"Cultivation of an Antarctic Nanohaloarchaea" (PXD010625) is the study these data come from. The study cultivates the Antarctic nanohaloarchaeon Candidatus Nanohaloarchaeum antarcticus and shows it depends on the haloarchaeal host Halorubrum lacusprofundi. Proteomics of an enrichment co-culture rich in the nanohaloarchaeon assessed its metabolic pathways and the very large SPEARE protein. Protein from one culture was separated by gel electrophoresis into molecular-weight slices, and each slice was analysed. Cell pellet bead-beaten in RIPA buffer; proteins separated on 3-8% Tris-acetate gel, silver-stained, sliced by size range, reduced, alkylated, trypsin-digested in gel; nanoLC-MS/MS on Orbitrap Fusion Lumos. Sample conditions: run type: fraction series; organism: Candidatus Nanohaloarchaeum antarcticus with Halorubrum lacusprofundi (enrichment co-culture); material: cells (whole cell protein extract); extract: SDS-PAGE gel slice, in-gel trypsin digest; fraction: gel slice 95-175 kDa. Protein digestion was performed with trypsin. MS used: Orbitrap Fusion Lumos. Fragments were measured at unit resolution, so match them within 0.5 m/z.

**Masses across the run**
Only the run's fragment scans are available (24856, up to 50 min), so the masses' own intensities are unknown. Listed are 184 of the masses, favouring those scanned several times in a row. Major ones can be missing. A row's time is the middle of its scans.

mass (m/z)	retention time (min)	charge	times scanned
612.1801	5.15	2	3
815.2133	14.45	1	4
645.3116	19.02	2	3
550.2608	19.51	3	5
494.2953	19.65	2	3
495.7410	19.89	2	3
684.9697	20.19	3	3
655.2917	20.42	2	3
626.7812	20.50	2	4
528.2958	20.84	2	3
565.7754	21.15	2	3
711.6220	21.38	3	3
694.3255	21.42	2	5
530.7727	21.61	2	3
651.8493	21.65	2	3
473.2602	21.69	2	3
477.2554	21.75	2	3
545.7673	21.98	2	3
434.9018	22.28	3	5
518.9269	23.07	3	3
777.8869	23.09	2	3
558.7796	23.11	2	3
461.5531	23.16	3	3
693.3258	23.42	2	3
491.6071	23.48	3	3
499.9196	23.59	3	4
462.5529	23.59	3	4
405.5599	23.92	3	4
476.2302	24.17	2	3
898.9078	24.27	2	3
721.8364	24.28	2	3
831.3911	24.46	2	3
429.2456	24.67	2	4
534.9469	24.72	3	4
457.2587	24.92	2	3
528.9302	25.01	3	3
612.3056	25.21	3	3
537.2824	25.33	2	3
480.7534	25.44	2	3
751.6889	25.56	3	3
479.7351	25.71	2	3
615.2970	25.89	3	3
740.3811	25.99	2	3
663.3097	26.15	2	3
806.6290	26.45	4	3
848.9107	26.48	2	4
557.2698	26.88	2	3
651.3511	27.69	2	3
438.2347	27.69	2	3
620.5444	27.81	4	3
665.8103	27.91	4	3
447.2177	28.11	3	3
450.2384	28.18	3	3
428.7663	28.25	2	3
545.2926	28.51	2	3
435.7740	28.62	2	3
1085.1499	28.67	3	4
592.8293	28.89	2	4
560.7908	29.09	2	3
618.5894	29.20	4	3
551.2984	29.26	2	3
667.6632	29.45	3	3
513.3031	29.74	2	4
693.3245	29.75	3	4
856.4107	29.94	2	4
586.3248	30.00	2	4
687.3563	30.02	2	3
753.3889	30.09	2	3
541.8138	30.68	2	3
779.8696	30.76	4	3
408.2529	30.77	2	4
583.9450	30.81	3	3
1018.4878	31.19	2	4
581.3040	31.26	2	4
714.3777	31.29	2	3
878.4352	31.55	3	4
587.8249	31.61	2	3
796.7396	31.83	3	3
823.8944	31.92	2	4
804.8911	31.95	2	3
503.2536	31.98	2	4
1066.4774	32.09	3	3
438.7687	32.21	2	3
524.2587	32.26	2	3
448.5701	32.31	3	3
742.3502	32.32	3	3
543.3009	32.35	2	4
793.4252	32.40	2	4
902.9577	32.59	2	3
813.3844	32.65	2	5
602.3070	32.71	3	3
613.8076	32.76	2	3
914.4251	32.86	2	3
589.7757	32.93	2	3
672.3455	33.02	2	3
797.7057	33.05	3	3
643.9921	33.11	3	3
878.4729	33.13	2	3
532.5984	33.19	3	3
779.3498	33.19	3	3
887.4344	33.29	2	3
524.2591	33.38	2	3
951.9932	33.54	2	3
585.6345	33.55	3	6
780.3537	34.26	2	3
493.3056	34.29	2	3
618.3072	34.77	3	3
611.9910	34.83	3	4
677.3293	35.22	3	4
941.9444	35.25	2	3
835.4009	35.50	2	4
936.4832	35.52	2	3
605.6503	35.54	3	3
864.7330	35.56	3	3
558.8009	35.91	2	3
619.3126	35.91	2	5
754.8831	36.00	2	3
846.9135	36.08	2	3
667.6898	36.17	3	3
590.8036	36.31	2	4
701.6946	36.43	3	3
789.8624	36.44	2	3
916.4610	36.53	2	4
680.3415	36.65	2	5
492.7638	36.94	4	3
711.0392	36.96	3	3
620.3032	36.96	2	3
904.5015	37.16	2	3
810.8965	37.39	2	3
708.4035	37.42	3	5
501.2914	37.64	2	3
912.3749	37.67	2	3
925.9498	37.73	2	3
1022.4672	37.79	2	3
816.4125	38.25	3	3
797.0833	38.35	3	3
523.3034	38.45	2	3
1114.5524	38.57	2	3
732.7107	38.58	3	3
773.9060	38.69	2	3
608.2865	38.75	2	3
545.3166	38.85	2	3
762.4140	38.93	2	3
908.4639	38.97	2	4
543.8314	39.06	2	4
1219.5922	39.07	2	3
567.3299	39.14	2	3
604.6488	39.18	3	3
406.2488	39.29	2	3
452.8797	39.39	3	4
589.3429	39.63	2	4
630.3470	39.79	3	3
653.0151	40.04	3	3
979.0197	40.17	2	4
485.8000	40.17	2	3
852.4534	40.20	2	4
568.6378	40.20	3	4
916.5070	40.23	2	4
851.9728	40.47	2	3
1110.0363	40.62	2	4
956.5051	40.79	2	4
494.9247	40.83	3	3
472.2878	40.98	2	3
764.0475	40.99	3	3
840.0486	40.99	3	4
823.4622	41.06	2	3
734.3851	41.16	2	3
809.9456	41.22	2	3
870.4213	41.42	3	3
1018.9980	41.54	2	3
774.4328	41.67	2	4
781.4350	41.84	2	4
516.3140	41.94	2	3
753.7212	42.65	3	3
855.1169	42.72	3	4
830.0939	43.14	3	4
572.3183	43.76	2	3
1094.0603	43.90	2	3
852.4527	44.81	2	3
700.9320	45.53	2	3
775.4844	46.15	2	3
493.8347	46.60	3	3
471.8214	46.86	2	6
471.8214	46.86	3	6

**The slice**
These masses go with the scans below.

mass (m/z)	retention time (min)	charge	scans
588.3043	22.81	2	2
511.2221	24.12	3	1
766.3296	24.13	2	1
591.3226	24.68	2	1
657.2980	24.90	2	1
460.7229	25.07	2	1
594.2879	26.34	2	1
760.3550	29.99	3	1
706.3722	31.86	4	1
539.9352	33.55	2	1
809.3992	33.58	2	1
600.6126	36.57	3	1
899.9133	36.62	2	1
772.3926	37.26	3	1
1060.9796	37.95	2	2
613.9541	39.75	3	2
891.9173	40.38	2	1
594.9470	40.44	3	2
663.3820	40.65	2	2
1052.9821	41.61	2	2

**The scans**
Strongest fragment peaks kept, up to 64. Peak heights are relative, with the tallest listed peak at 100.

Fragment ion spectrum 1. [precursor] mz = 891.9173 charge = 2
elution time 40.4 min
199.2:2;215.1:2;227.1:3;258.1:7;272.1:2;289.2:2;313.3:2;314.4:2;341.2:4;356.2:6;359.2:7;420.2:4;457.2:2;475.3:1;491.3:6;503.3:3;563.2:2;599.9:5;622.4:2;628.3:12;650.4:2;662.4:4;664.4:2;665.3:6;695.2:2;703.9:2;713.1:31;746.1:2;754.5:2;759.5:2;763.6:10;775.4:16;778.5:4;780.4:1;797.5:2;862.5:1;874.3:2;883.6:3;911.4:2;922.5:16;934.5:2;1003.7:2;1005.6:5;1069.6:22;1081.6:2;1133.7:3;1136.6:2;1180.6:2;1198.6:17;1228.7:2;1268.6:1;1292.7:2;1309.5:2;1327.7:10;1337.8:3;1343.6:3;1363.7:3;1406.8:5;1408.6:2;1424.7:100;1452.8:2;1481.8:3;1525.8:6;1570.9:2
Peaks accounted for: y3 +GGR (289.2) | y4 +M (420.2) | y5 +A (491.3) | y6 +H (628.3) | y7 +F (775.4) | y8 +F (922.5) | y9 +F (1069.6) | y10 +E (1198.6) | y10++ (599.9) | y11 +E (1327.7) | y11++ (664.4) | y12 +P (1424.7) | y12++ (713.1) | y13 +T (1525.8) | y13++ (763.6) | b3 +SGL (258.1) | b4 +T (359.2) | b12 (1363.7) | y3-NH3 (272.1) | y10-H2O (1180.6) | y12-H2O (1406.8) | y12-H2O++ (703.9) | b4-H2O (341.2)
Leading candidate: SGLTPEEFFFHAMGGR
ID confidence: 99%
Not ruled out: none

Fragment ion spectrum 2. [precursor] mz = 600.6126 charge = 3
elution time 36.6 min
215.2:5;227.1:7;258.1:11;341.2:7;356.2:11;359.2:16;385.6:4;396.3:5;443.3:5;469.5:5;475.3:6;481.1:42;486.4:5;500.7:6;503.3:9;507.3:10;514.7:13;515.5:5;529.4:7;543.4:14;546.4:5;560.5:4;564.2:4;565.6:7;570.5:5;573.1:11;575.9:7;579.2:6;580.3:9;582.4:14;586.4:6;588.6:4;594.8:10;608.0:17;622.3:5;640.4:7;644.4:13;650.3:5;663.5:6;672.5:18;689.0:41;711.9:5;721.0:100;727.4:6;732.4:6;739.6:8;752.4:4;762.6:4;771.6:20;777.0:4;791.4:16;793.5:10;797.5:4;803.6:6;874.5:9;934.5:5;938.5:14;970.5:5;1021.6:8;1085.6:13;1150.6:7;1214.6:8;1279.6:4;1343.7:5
Peaks accounted for: y5 (507.3) | y6 +H (644.4) | y7 +F (791.4) | y7++ (396.3) | y8 +F (938.5) | y9 +F (1085.6) | y9++ (543.4) | y10 +E (1214.6) | y10++ (608.0) | y11 +E (1343.7) | y11++ (672.5) | y12++ +P (721.0) | y12+++ (481.1) | y13++ +T (771.6) | y13+++ (514.7) | b3 +SGL (258.1) | b4 +T (359.2) | y2-NH3 (215.2) | y12-H2O++ (711.9) | b4-H2O (341.2)
Leading candidate: SGLTPEEFFFHAM(+15.99)GGR selected as M+1
ID confidence: 99%
Not ruled out: none

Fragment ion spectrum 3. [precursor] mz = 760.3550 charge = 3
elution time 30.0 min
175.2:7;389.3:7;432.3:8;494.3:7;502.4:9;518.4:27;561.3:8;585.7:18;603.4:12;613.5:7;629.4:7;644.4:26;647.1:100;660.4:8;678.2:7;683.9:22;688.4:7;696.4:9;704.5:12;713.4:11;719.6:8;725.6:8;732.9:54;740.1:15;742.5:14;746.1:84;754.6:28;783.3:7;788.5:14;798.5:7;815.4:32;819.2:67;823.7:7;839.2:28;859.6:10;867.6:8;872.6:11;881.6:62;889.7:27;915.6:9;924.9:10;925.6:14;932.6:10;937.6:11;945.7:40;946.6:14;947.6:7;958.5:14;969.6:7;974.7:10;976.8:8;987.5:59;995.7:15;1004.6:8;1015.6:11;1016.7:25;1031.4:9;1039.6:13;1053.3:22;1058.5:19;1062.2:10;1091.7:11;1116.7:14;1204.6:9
Peaks accounted for: y1 +R (175.2) | y3 +TL (389.3) | y4 +E (518.4) | y7 +DAD (819.2) | y11++ (647.1) | y13++ +GD (732.9) | y15++ +PD (839.2) | y16++ +T (889.7) | y18+++ +RD (683.9) | b4 (502.4) | b7 +TPD (815.4) | b9 +GD (987.5) | b9++ (494.3) | b10 +A (1058.5) | b14++ (788.5) | b16++ +AD (881.6) | b17++ +E (945.7) | b19++ +TL (1053.3) | y8-NH3 (958.5) | b7-NH3 (798.5) | b9-H2O (969.6) | b11++ or b5 (603.4) | y6 or y12++ (704.5) | b8 or b16-H2O++ (872.6) | p-H2O+++ (754.6)
Leading candidate: TERDTPDGDAFVRDADETLR
ID confidence: 99%
Not ruled out: none

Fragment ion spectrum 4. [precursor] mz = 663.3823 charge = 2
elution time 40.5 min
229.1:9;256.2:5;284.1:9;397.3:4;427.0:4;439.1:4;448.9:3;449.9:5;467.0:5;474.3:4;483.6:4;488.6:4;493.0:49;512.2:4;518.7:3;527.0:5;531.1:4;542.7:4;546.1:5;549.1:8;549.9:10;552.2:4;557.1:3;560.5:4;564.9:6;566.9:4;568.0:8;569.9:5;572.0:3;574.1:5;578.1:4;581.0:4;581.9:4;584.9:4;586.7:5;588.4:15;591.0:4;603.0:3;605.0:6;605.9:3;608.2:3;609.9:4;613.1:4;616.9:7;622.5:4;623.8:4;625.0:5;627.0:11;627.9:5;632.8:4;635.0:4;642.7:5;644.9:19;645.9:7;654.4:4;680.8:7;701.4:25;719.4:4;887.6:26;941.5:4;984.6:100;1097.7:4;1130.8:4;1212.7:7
Peaks accounted for: y4 (474.3) | y5 +N (588.4) | y6 +I (701.4) | y7 +W (887.6) | y8 +P (984.6) | y8++ (493.0) | y9 +I (1097.7) | y10 +D (1212.7) | b2 +ID (229.1) | y2-H2O (256.2) | p-H2O++ (654.4)
Leading candidate: IDIPWINTVVR
ID confidence: 99%
Not ruled out: none

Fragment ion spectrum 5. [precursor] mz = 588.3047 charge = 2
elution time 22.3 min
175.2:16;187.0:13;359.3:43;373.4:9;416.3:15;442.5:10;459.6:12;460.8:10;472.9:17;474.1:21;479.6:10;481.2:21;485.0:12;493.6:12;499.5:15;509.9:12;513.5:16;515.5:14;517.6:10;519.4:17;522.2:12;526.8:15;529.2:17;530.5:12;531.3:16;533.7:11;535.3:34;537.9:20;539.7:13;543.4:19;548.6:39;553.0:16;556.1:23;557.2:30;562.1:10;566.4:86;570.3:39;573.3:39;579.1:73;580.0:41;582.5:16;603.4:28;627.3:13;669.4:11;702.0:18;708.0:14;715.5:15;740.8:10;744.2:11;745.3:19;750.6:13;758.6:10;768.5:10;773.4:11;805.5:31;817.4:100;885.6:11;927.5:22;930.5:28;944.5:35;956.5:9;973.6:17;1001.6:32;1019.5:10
Peaks accounted for: y1 +R (175.2) | y3 +LA (359.3) | y5 +ED (603.4) | y7 +SD (805.5) | y9++ +IR (537.9) | b5 (573.3) | b7 +ED (817.4) | b8 +L (930.5) | b9 +A (1001.6) | y8-NH3 (944.5) | a9 (973.6) | p-H2O++ (579.1)
Leading candidate: TIRSDEDLAR
ID confidence: 99%
Not ruled out: none

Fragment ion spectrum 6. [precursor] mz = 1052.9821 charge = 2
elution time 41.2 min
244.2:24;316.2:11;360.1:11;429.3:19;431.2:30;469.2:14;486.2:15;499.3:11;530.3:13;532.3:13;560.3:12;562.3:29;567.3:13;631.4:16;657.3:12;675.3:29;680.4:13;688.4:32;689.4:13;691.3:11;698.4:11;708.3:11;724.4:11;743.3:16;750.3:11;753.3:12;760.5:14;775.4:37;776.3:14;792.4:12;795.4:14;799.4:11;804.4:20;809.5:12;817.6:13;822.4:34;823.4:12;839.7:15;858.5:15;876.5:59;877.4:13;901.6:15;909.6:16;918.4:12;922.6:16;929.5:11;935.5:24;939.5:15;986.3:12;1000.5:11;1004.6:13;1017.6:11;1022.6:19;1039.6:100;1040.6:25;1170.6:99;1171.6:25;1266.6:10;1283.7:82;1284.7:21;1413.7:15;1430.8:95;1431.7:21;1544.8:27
Peaks accounted for: y2 +PK (244.2) | y4 +GQ (429.3) | y5 +T (530.3) | y6 +T (631.4) | y7 +G (688.4) | y8 +S (775.4) | y9 +T (876.5) | y10 +Y (1039.6) | y11 +M (1170.6) | y12 +L (1283.7) | y13 +F (1430.8) | b3 +DAE (316.2) | b4 +D (431.2) | b5 +M (562.3) | b6 +L (675.3) | b7 +F (822.4) | b8 +L (935.5) | y9-H2O (858.5) | y10-NH3 (1022.6) | y12-NH3 (1266.6) | y13-NH3 (1413.7) | b6-H2O (657.3) | b7-H2O (804.4) | y7 isotope (689.4) | y8 isotope (776.3) | b7 isotope (823.4) | y9 isotope (877.4) | y10 isotope (1040.6) | y11 isotope (1171.6) | y12 isotope (1284.7) | y13 isotope (1431.7)
Leading candidate: DAEDMLFLMYTSGTTGQPK
ID confidence: 99%
Not ruled out: none

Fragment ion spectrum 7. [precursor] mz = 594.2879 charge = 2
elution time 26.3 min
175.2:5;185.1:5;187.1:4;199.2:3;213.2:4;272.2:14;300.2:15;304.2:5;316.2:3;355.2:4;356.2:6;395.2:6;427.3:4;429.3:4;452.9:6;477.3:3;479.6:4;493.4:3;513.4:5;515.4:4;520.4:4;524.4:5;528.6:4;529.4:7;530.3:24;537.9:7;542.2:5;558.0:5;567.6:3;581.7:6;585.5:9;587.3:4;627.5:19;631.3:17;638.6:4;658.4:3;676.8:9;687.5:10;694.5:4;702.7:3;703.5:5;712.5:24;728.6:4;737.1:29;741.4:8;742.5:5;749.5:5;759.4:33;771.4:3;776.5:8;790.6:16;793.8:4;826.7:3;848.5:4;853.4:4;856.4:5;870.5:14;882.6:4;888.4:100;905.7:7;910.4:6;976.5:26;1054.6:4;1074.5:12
Peaks accounted for: y1 +R (175.2) | y2 +E (304.2) | y4 +PE (530.3) | y5 +T (631.3) | y5++ (316.2) | y6 +Q (759.4) | y7 +E (888.4) | y8 +W (1074.5) | b2 +LW (300.2) | b3 +E (429.3) | b5 +QT (658.4) | y6-H2O (741.4) | y7-H2O (870.5) | a2 (272.2) | p-H2O++ (585.5)
Leading candidate: LWEQTPEER
ID confidence: 99%
Not ruled out: none

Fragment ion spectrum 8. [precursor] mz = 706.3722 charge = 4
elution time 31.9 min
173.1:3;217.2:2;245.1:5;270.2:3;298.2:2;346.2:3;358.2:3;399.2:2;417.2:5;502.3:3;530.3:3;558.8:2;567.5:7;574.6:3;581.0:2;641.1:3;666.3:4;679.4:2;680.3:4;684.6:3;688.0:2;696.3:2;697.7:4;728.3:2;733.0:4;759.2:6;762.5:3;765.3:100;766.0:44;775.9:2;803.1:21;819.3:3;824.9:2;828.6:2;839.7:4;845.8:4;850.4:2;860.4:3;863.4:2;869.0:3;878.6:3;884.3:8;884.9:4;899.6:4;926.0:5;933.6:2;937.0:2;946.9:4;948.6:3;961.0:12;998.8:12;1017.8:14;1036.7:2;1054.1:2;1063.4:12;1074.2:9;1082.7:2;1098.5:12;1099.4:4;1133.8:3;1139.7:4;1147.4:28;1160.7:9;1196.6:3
Peaks accounted for: y9 (899.6) | y11 +PH (1133.8) | y13++ +PH (684.6) | y14++ +R (762.5) | y18++ (998.8) | y19++ +E (1063.4) | y20++ +A (1098.5) | y21++ +P (1147.4) | y21+++ (765.3) | y22+++ +L (803.1) | b2 +AT (173.1) | b4 +DE (417.2) | b5 +L (530.3) | b3-H2O (270.2) | b4-H2O (399.2) | b7-H2O (680.3)
Leading candidate: ATDELPAETEEIRPHPHGVELGALIK
ID confidence: 90%
Not ruled out: none

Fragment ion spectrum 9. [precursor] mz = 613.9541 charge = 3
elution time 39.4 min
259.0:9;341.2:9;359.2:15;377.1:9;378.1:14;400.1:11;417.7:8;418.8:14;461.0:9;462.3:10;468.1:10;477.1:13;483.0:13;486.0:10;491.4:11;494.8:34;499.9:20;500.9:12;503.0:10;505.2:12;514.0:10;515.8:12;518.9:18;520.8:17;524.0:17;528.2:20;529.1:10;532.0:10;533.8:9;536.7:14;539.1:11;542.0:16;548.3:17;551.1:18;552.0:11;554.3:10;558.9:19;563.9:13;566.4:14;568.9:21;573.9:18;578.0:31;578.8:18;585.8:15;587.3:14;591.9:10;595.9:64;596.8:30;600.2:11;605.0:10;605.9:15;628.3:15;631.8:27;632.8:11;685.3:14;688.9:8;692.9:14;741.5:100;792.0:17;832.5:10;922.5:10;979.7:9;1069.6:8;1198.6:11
Against scan 1, this peptide measures about 57.02 Da heavier. Recurring here: that scan's b4. Moved by the same mass, divided by the ion's charge: that scan's y4 to 477.1, y5 to 548.3, y6 to 685.3, y7 to 832.5, y10++ to 628.3.
Peaks accounted for: y4 (477.1) | y5 +A (548.3) | y6 +H (685.3) | y7 +F (832.5) | y9++ +FF (563.9) | y10++ +E (628.3) | y11++ +E (692.9) | y12++ +P (741.5) | y12+++ (494.8) | y13++ +T (792.0) | b4 (359.2) | b10++ (578.0) | b4-H2O (341.2)
Leading candidate: SGLTPEEFFFHAM(+57.02)GGR
ID confidence: 50%
Not ruled out: SGLTPEEFFFH(+57.02)AMGGR [15%]
The peaks do not settle the modification site.

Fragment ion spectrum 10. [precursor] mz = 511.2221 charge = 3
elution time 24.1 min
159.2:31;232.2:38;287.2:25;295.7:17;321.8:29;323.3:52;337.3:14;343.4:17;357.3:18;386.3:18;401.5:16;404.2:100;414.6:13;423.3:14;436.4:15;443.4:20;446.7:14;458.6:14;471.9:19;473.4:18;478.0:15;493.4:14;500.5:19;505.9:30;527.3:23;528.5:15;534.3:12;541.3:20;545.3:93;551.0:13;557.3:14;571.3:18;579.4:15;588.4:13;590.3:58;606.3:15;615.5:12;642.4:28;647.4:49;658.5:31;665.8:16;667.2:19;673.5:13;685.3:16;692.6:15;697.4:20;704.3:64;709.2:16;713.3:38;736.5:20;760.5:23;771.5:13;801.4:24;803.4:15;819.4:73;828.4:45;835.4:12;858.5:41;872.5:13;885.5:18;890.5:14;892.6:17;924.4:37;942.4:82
Peaks accounted for: y2 +GR (232.2) | y4 +GD (404.2) | y5 +W (590.3) | y5++ (295.7) | y6 +G (647.4) | y7 +G (704.3) | y8 +D (819.4) | y9 +A (890.5) | b5 (545.3) | b6++ +P (321.8) | b7 +A (713.3) | b7++ (357.3) | b8 +D (828.4) | b9 +G (885.5) | b9++ (443.4) | b10 +G (942.4) | b10++ (471.9) | y4-H2O (386.3) | b5-H2O (527.3) | imm. W (159.2)
Leading candidate: SDRADPADGGWGDGR
ID confidence: 99%
Not ruled out: none

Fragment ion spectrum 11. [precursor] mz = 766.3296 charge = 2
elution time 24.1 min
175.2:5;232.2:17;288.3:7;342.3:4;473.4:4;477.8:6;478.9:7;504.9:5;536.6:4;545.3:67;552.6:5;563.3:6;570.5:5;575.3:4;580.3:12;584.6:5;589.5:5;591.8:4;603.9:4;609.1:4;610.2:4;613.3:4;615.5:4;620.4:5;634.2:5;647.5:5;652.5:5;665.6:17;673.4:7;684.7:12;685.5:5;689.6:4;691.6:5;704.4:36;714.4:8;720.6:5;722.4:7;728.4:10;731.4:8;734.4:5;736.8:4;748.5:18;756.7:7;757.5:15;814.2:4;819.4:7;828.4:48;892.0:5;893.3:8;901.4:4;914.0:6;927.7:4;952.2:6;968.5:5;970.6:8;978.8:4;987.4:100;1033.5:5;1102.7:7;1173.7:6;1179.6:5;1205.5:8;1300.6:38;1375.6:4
The same neutral mass as scan 10, in a different charge state and at about the same time. Recurring here: scan 10's b5, b8, y2, y6, y7 and y8.
Peaks accounted for: y2 +GR (232.2) | y6 (647.5) | y7 +G (704.4) | y8 +D (819.4) | y10 +PA (987.4) | y11 +D (1102.7) | y12 +A (1173.7) | y13++ +R (665.6) | b5 (545.3) | b8 +PAD (828.4) | b13 (1300.6) | b3-NH3 (342.3) | p-H2O++ (757.5)
Leading candidate: SDRADPADGGWGDGR
ID confidence: 99%
Not ruled out: none

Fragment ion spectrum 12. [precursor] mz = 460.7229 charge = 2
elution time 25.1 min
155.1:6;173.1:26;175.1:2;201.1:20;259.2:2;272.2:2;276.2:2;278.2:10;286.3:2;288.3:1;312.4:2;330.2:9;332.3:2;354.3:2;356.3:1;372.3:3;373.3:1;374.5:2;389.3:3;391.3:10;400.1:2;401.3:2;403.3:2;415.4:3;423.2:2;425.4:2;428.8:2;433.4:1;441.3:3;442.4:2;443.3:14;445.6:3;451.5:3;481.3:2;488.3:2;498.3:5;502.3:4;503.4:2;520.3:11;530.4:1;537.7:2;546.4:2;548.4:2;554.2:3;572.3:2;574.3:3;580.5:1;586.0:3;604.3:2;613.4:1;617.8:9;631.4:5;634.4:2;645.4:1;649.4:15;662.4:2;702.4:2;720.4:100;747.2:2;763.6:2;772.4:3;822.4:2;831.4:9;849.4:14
Peaks accounted for: y2 +MK (278.2) | y3 +L (391.3) | y4 +E (520.3) | y5 +E (649.4) | y6 +A (720.4) | y7 +E (849.4) | y7++ (425.4) | b2 +AE (201.1) | b3 +A (272.2) | y5-H2O (631.4) | y7-H2O (831.4) | a2 (173.1)
Leading candidate: AEAEELMK
ID confidence: 95%
Not ruled out: none

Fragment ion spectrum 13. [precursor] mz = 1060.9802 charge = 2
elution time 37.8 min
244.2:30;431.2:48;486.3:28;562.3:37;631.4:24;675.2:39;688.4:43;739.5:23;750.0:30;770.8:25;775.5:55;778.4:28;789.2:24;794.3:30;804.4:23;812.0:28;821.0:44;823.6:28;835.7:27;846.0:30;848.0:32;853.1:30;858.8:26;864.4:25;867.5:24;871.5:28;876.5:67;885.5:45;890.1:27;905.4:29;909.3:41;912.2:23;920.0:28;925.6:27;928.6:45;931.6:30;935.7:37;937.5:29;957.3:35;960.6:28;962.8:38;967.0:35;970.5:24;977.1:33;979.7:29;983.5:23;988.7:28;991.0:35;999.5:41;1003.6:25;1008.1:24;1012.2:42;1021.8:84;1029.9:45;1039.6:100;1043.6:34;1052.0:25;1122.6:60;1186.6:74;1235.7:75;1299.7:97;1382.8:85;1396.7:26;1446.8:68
Against scan 6, this peptide measures about 16.00 Da heavier. The peaks in common include scan 6's b5, b6, y2, y6, y7, y8, y9 and y10. Shifted by that mass: scan 6's y11 to 1186.6, y12 to 1299.7, y13 to 1446.8.
Peaks accounted for: y2 +PK (244.2) | y6 (631.4) | y7 +G (688.4) | y8 +S (775.5) | y9 +T (876.5) | y10 +Y (1039.6) | y11 +M(+15.99) (1186.6) | y12 +L (1299.7) | y13 +F (1446.8) | y15++ +ML (846.0) | y18++ +AED (1003.6) | b4 (431.2) | b5 +M (562.3) | b6 +L (675.2) | b7-H2O (804.4) | p-H2O++ (1052.0)
Leading candidate: DAEDMLFLM(+15.99)YTSGTTGQPK
ID confidence: 99%
Not ruled out: none

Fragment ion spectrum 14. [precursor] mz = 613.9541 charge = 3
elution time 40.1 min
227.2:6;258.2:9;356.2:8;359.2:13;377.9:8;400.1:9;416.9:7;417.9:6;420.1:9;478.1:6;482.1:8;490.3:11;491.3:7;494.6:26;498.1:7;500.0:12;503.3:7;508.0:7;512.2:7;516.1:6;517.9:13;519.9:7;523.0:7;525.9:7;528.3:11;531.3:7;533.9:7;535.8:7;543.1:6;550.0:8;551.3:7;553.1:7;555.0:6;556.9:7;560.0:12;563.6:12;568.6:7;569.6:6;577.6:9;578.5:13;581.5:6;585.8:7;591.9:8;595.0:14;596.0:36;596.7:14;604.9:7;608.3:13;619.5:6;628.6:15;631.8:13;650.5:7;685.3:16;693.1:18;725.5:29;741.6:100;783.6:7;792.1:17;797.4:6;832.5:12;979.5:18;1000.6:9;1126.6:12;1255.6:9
Compared with scan 1, the neutral mass is about 57.02 Da heavier. Recurring here: scan 1's b3, b4 and y4. Shifted by that mass: scan 1's y6 to 685.3, y7 to 832.5, y8 to 979.5, y9 to 1126.6, y10 to 1255.6.
Peaks accounted for: y4 (420.1) | y6 +H(+57.02)A (685.3) | y7 +F (832.5) | y7++ (416.9) | y8 +F (979.5) | y8++ (490.3) | y9 +F (1126.6) | y10 +E (1255.6) | y10++ (628.6) | y11++ +E (693.1) | y12++ +P (741.6) | y12+++ (494.6) | y13++ +T (792.1) | y13+++ (528.3) | b3 +SGL (258.2) | b4 +T (359.2) | b10++ (578.5) | p-H2O+++ (608.3)
Leading candidate: SGLTPEEFFFH(+57.02)AMGGR
ID confidence: 85%
Not ruled out: none

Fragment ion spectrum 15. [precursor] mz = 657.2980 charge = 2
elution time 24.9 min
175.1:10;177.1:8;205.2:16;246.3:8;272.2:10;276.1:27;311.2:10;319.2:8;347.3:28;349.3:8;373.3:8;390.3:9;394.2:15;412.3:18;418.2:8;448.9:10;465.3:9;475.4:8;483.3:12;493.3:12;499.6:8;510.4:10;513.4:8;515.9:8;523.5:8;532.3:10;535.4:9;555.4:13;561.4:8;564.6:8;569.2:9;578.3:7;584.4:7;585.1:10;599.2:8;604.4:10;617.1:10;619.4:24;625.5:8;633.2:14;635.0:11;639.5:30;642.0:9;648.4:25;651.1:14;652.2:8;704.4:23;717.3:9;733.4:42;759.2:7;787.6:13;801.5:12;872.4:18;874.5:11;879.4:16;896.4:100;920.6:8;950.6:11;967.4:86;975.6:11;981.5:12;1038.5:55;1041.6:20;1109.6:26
Peaks accounted for: y1 +R (175.1) | y4 +NQD (532.3) | y5 +S (619.4) | y6 +N (733.4) | y7 +Y (896.4) | y7++ (448.9) | y8 +A (967.4) | y9 +A (1038.5) | y10 +A (1109.6) | y10++ (555.4) | b2 +GF (205.2) | b3 +A (276.1) | b4 +A (347.3) | y2-H2O (272.2) | y8-H2O++ (475.4) | a2 (177.1) | a4 (319.2) | a5 (390.3) | b9-NH3 or y7-NH3 (879.4) | p-H2O++ (648.4)
Leading candidate: GFAAAYNSNQDR
ID confidence: 99%
Not ruled out: none

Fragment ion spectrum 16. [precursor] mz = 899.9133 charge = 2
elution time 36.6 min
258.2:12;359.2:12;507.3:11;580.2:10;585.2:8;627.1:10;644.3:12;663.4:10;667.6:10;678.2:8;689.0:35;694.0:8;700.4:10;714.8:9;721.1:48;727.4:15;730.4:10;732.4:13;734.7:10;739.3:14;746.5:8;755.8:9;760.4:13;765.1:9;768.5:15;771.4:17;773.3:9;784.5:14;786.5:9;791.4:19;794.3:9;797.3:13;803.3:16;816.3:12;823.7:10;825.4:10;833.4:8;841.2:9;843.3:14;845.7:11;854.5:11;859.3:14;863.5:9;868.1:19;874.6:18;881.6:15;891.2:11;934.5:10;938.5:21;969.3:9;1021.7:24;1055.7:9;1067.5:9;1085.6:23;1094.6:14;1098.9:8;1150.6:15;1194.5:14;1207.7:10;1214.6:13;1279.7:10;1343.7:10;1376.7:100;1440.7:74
Relative to scan 1, this peptide measures about 15.99 Da heavier. Shared peaks include scan 1's b3 and b4. Moved by the same mass: that scan's y5 to 507.3, y6 to 644.3, y7 to 791.4, y8 to 938.5, y9 to 1085.6.
Peaks accounted for: y5 (507.3) | y6 +H (644.3) | y7 +F (791.4) | y8 +F (938.5) | y9 +F (1085.6) | y10 +E (1214.6) | y11 +E (1343.7) | y12 +P (1440.7) | y12++ (721.1) | y13++ +T (771.4) | b3 +SGL (258.2) | b4 +T (359.2) | b6 +PE (585.2) | b14++ (784.5) | a8 (833.4) | p-H2O++ (891.2)
Leading candidate: SGLTPEEFFFHAM(+15.99)GGR
ID confidence: 99%
Not ruled out: none

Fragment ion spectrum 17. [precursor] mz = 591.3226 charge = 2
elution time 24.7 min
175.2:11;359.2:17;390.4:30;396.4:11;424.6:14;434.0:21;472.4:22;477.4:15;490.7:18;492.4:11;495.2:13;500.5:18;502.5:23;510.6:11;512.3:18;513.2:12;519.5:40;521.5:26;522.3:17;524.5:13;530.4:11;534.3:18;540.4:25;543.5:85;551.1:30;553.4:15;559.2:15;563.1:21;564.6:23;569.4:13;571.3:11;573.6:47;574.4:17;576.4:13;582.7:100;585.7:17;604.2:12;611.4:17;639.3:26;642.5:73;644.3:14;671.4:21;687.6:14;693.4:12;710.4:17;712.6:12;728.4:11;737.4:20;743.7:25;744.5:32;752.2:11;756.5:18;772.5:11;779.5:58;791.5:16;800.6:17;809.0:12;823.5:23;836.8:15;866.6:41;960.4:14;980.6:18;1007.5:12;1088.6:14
Peaks accounted for: y1 +R (175.2) | y3 +LA (359.2) | y4 +I (472.4) | y5 +A (543.5) | y6 +V (642.5) | y7 +H (779.5) | y7++ (390.4) | y8 +S (866.6) | y8++ (434.0) | y9 +N (980.6) | y10++ +G (519.5) | b6 (540.4) | b7 +V (639.3) | b8 +A (710.4) | b9 +I (823.5) | b11 +LA (1007.5) | b8-NH3 (693.4) | a6 (512.3) | a7 (611.4) | p-H2O++ (582.7)
Leading candidate: GSGNSHVAILAR
ID confidence: 99%
Not ruled out: none

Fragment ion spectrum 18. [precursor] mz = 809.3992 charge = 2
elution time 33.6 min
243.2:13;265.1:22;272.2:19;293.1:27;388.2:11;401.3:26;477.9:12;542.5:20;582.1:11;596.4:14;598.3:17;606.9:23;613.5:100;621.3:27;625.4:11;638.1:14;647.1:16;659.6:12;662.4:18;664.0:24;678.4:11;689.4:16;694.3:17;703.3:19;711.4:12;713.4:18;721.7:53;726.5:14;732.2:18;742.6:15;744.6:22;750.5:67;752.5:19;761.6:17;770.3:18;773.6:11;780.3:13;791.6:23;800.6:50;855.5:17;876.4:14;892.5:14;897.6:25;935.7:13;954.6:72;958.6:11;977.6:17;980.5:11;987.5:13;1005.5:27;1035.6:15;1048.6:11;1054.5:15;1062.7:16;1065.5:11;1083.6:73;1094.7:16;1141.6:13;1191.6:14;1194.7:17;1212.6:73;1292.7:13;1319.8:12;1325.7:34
Peaks accounted for: y3 +LLR (401.3) | y5 +PD (613.5) | y6 +H (750.5) | y7 +F (897.6) | y8 +G (954.6) | y8++ (477.9) | y9 +E (1083.6) | y9++ (542.5) | y10 +E (1212.6) | y10++ (606.9) | y11 +L (1325.7) | b2 +EY (293.1) | b8 (1005.5) | b3-H2O (388.2) | b6-H2O (703.3) | b8-H2O (987.5) | a2 (265.1) | p-H2O++ (800.6)
Leading candidate: EYLEEGFHPDLLR
ID confidence: 99%
Not ruled out: none

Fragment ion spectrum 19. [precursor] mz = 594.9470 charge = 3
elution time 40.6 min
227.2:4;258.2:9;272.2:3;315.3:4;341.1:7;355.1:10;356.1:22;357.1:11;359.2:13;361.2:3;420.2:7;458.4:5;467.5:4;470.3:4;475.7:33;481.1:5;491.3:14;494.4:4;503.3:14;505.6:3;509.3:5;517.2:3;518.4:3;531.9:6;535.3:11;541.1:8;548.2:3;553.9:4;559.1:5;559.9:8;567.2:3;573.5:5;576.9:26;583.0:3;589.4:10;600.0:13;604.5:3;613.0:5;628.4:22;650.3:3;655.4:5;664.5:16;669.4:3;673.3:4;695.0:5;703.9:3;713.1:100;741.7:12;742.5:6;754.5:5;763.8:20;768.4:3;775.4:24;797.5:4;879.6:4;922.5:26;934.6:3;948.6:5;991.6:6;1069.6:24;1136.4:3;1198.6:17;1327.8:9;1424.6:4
The same neutral mass as scan 1, at another charge and at about the same time. Shared peaks include that scan's y9, y10, y10++, y11, y11++, y12, y12++ and y13++.
Peaks accounted for: y4 (420.2) | y5 +A (491.3) | y6 +H (628.4) | y7 +F (775.4) | y8 +F (922.5) | y9 +F (1069.6) | y9++ (535.3) | y10 +E (1198.6) | y10++ (600.0) | y11 +E (1327.8) | y11++ (664.5) | y12 +P (1424.6) | y12++ (713.1) | y12+++ (475.7) | y13++ +T (763.8) | b3 +SGL (258.2) | b4 +T (359.2) | y3-NH3 (272.2) | y11-H2O++ (655.4) | y12-H2O++ (703.9) | y13-H2O++ (754.5) | b4-H2O (341.1) | b12-H2O++ (673.3) | p-H2O+++ (589.4)
Leading candidate: SGLTPEEFFFHAMGGR
ID confidence: 99%
Not ruled out: none

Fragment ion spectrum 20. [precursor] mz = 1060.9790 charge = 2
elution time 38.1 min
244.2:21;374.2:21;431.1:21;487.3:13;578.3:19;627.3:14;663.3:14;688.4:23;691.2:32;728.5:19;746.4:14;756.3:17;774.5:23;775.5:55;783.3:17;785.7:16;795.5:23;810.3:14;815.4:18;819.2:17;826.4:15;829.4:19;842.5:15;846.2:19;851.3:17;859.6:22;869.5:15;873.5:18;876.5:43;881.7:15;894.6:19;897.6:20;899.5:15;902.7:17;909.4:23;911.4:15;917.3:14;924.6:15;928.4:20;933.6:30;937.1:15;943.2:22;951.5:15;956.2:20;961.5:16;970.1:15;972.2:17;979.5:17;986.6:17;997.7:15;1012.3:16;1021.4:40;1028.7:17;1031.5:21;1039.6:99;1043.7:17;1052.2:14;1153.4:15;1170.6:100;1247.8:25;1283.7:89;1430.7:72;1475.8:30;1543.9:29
Same precursor as scan 13 and at about the same time. A modification may sit on another residue here, which would move the fragments between the two sites. The peaks in common include that scan's b4, y2, y7, y8, y9, y10 and y15++.
Peaks accounted for: y2 +PK (244.2) | y7 (688.4) | y8 +S (775.5) | y9 +T (876.5) | y10 +Y (1039.6) | y11 +M (1170.6) | y12 +L (1283.7) | y13 +F (1430.7) | y14 +L (1543.9) | y15++ +M(+15.99) (846.2) | b4 (431.1) | b5 +M(+15.99) (578.3) | b6 +L (691.2) | b8 +FL (951.5) | a6 (663.3) | a7 (810.3) | p-H2O++ (1052.2)
Leading candidate: DAEDM(+15.99)LFLMYTSGTTGQPK
ID confidence: 99%
Not ruled out: none

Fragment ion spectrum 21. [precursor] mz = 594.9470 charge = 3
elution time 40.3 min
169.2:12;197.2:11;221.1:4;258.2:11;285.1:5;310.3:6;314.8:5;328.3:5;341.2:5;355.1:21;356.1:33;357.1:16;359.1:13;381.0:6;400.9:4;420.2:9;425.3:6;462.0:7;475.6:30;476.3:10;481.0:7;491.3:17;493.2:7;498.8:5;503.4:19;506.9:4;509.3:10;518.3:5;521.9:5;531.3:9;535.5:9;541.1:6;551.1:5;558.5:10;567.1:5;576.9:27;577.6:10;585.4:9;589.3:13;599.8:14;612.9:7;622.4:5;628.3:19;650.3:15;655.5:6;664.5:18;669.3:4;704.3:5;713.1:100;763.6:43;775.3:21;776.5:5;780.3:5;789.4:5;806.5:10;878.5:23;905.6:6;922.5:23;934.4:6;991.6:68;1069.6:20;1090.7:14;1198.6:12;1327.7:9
The same precursor as scan 19 and at about the same time. Recurring here: that scan's y9, y9++, y10, y10++, y11, y11++, y12++ and y13++.
Peaks accounted for: y4 (420.2) | y5 +A (491.3) | y6 +H (628.3) | y6++ (314.8) | y7 +F (775.3) | y8 +F (922.5) | y8++ (462.0) | y9 +F (1069.6) | y9++ (535.5) | y10 +E (1198.6) | y10++ (599.8) | y11 +E (1327.7) | y11++ (664.5) | y12++ +P (713.1) | y13++ +T (763.6) | y13+++ (509.3) | b3 +SGL (258.2) | b4 +T (359.1) | b6 +PE (585.4) | y8-NH3 (905.6) | y11-H2O++ (655.5) | b4-H2O (341.2) | p-H2O+++ (589.3)
Leading candidate: SGLTPEEFFFHAMGGR
ID confidence: 99%
Not ruled out: none

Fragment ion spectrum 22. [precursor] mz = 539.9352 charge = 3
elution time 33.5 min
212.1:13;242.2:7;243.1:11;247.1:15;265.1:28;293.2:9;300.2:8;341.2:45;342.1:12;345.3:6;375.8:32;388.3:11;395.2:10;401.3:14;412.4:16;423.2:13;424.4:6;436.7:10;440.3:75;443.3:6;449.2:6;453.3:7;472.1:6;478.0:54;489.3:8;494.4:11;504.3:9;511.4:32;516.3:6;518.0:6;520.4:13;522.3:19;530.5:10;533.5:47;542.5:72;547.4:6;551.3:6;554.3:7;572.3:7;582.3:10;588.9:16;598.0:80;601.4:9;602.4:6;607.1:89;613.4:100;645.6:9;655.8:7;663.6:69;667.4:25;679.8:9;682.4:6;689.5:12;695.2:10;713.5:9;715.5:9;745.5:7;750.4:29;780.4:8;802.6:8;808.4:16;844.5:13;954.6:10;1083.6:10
Same neutral mass as scan 18, in a different charge state and at about the same time. Shared peaks include that scan's y3, y5, y6, y8, y8++, y9, y9++ and y10++.
Peaks accounted for: y3 +LLR (401.3) | y4 +D (516.3) | y5 +P (613.4) | y6 +H (750.4) | y6++ (375.8) | y7++ +F (449.2) | y8 +G (954.6) | y8++ (478.0) | y9 +E (1083.6) | y9++ (542.5) | y10++ +E (607.1) | y11++ +L (663.6) | b2 +EY (293.2) | b3-H2O (388.3) | b8-H2O++ (494.4) | b12-H2O++ (713.5) | a2 (265.1)
Leading candidate: EYLEEGFHPDLLR
ID confidence: 99%
Not ruled out: none

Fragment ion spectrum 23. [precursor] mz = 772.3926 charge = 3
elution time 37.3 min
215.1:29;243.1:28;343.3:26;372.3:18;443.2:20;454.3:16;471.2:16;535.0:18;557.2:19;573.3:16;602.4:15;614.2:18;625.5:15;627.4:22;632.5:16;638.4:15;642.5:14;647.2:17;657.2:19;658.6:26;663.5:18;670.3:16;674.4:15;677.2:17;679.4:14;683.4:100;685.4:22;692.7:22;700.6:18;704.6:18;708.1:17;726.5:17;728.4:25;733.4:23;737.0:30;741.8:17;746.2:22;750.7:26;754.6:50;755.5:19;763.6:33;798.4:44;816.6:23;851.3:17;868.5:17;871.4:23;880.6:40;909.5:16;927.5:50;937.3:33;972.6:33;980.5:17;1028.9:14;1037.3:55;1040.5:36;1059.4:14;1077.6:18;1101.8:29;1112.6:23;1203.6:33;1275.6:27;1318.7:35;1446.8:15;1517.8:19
Peaks accounted for: y3 +PVK (343.3) | y4 +Q (471.2) | y6 +PD (683.4) | y8 +ED (927.5) | y9 +L (1040.5) | y10 +Y (1203.6) | y10++ (602.4) | y11 +D (1318.7) | y12 +K (1446.8) | y15++ +ELA (880.6) | y16++ +I (937.3) | y17++ +A (972.6) | y18++ +E (1037.3) | y19++ +E (1101.8) | b2 +IE (243.1) | b3 +E (372.3) | b4 +A (443.2) | b6 +IE (685.4) | b10 (1112.6) | b10++ (557.2) | b11 +Y (1275.6) | b11++ (638.4) | y4-NH3 (454.3) | y8-H2O (909.5) | y15-H2O++ (871.4) | b9-NH3 (980.5) | a2 (215.1) | y7 or b7 (798.4) | y13 or b13 (1517.8)
Leading candidate: IEEAIELAKDYLEDPDQPVK
ID confidence: 99%
Not ruled out: none

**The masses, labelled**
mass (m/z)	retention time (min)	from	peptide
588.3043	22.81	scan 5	TIRSDEDLAR
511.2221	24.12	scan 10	SDRADPADGGWGDGR
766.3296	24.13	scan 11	SDRADPADGGWGDGR
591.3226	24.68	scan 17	GSGNSHVAILAR
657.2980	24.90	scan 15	GFAAAYNSNQDR
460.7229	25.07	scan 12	AEAEELMK
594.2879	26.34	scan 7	LWEQTPEER
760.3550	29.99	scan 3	TERDTPDGDAFVRDADETLR
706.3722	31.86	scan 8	ATDELPAETEEIRPHPHGVELGALIK
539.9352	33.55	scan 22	EYLEEGFHPDLLR
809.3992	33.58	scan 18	EYLEEGFHPDLLR
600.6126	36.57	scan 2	SGLTPEEFFFHAM(+15.99)GGR selected as M+1
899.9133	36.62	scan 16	SGLTPEEFFFHAM(+15.99)GGR
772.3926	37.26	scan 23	IEEAIELAKDYLEDPDQPVK
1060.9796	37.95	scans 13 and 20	DAEDMLFLM(+15.99)YTSGTTGQPK
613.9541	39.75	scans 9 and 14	SGLTPEEFFFH(+57.02)AMGGR
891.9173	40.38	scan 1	SGLTPEEFFFHAMGGR
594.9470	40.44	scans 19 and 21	SGLTPEEFFFHAMGGR
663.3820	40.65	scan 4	IDIPWINTVVR
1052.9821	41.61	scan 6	DAEDMLFLMYTSGTTGQPK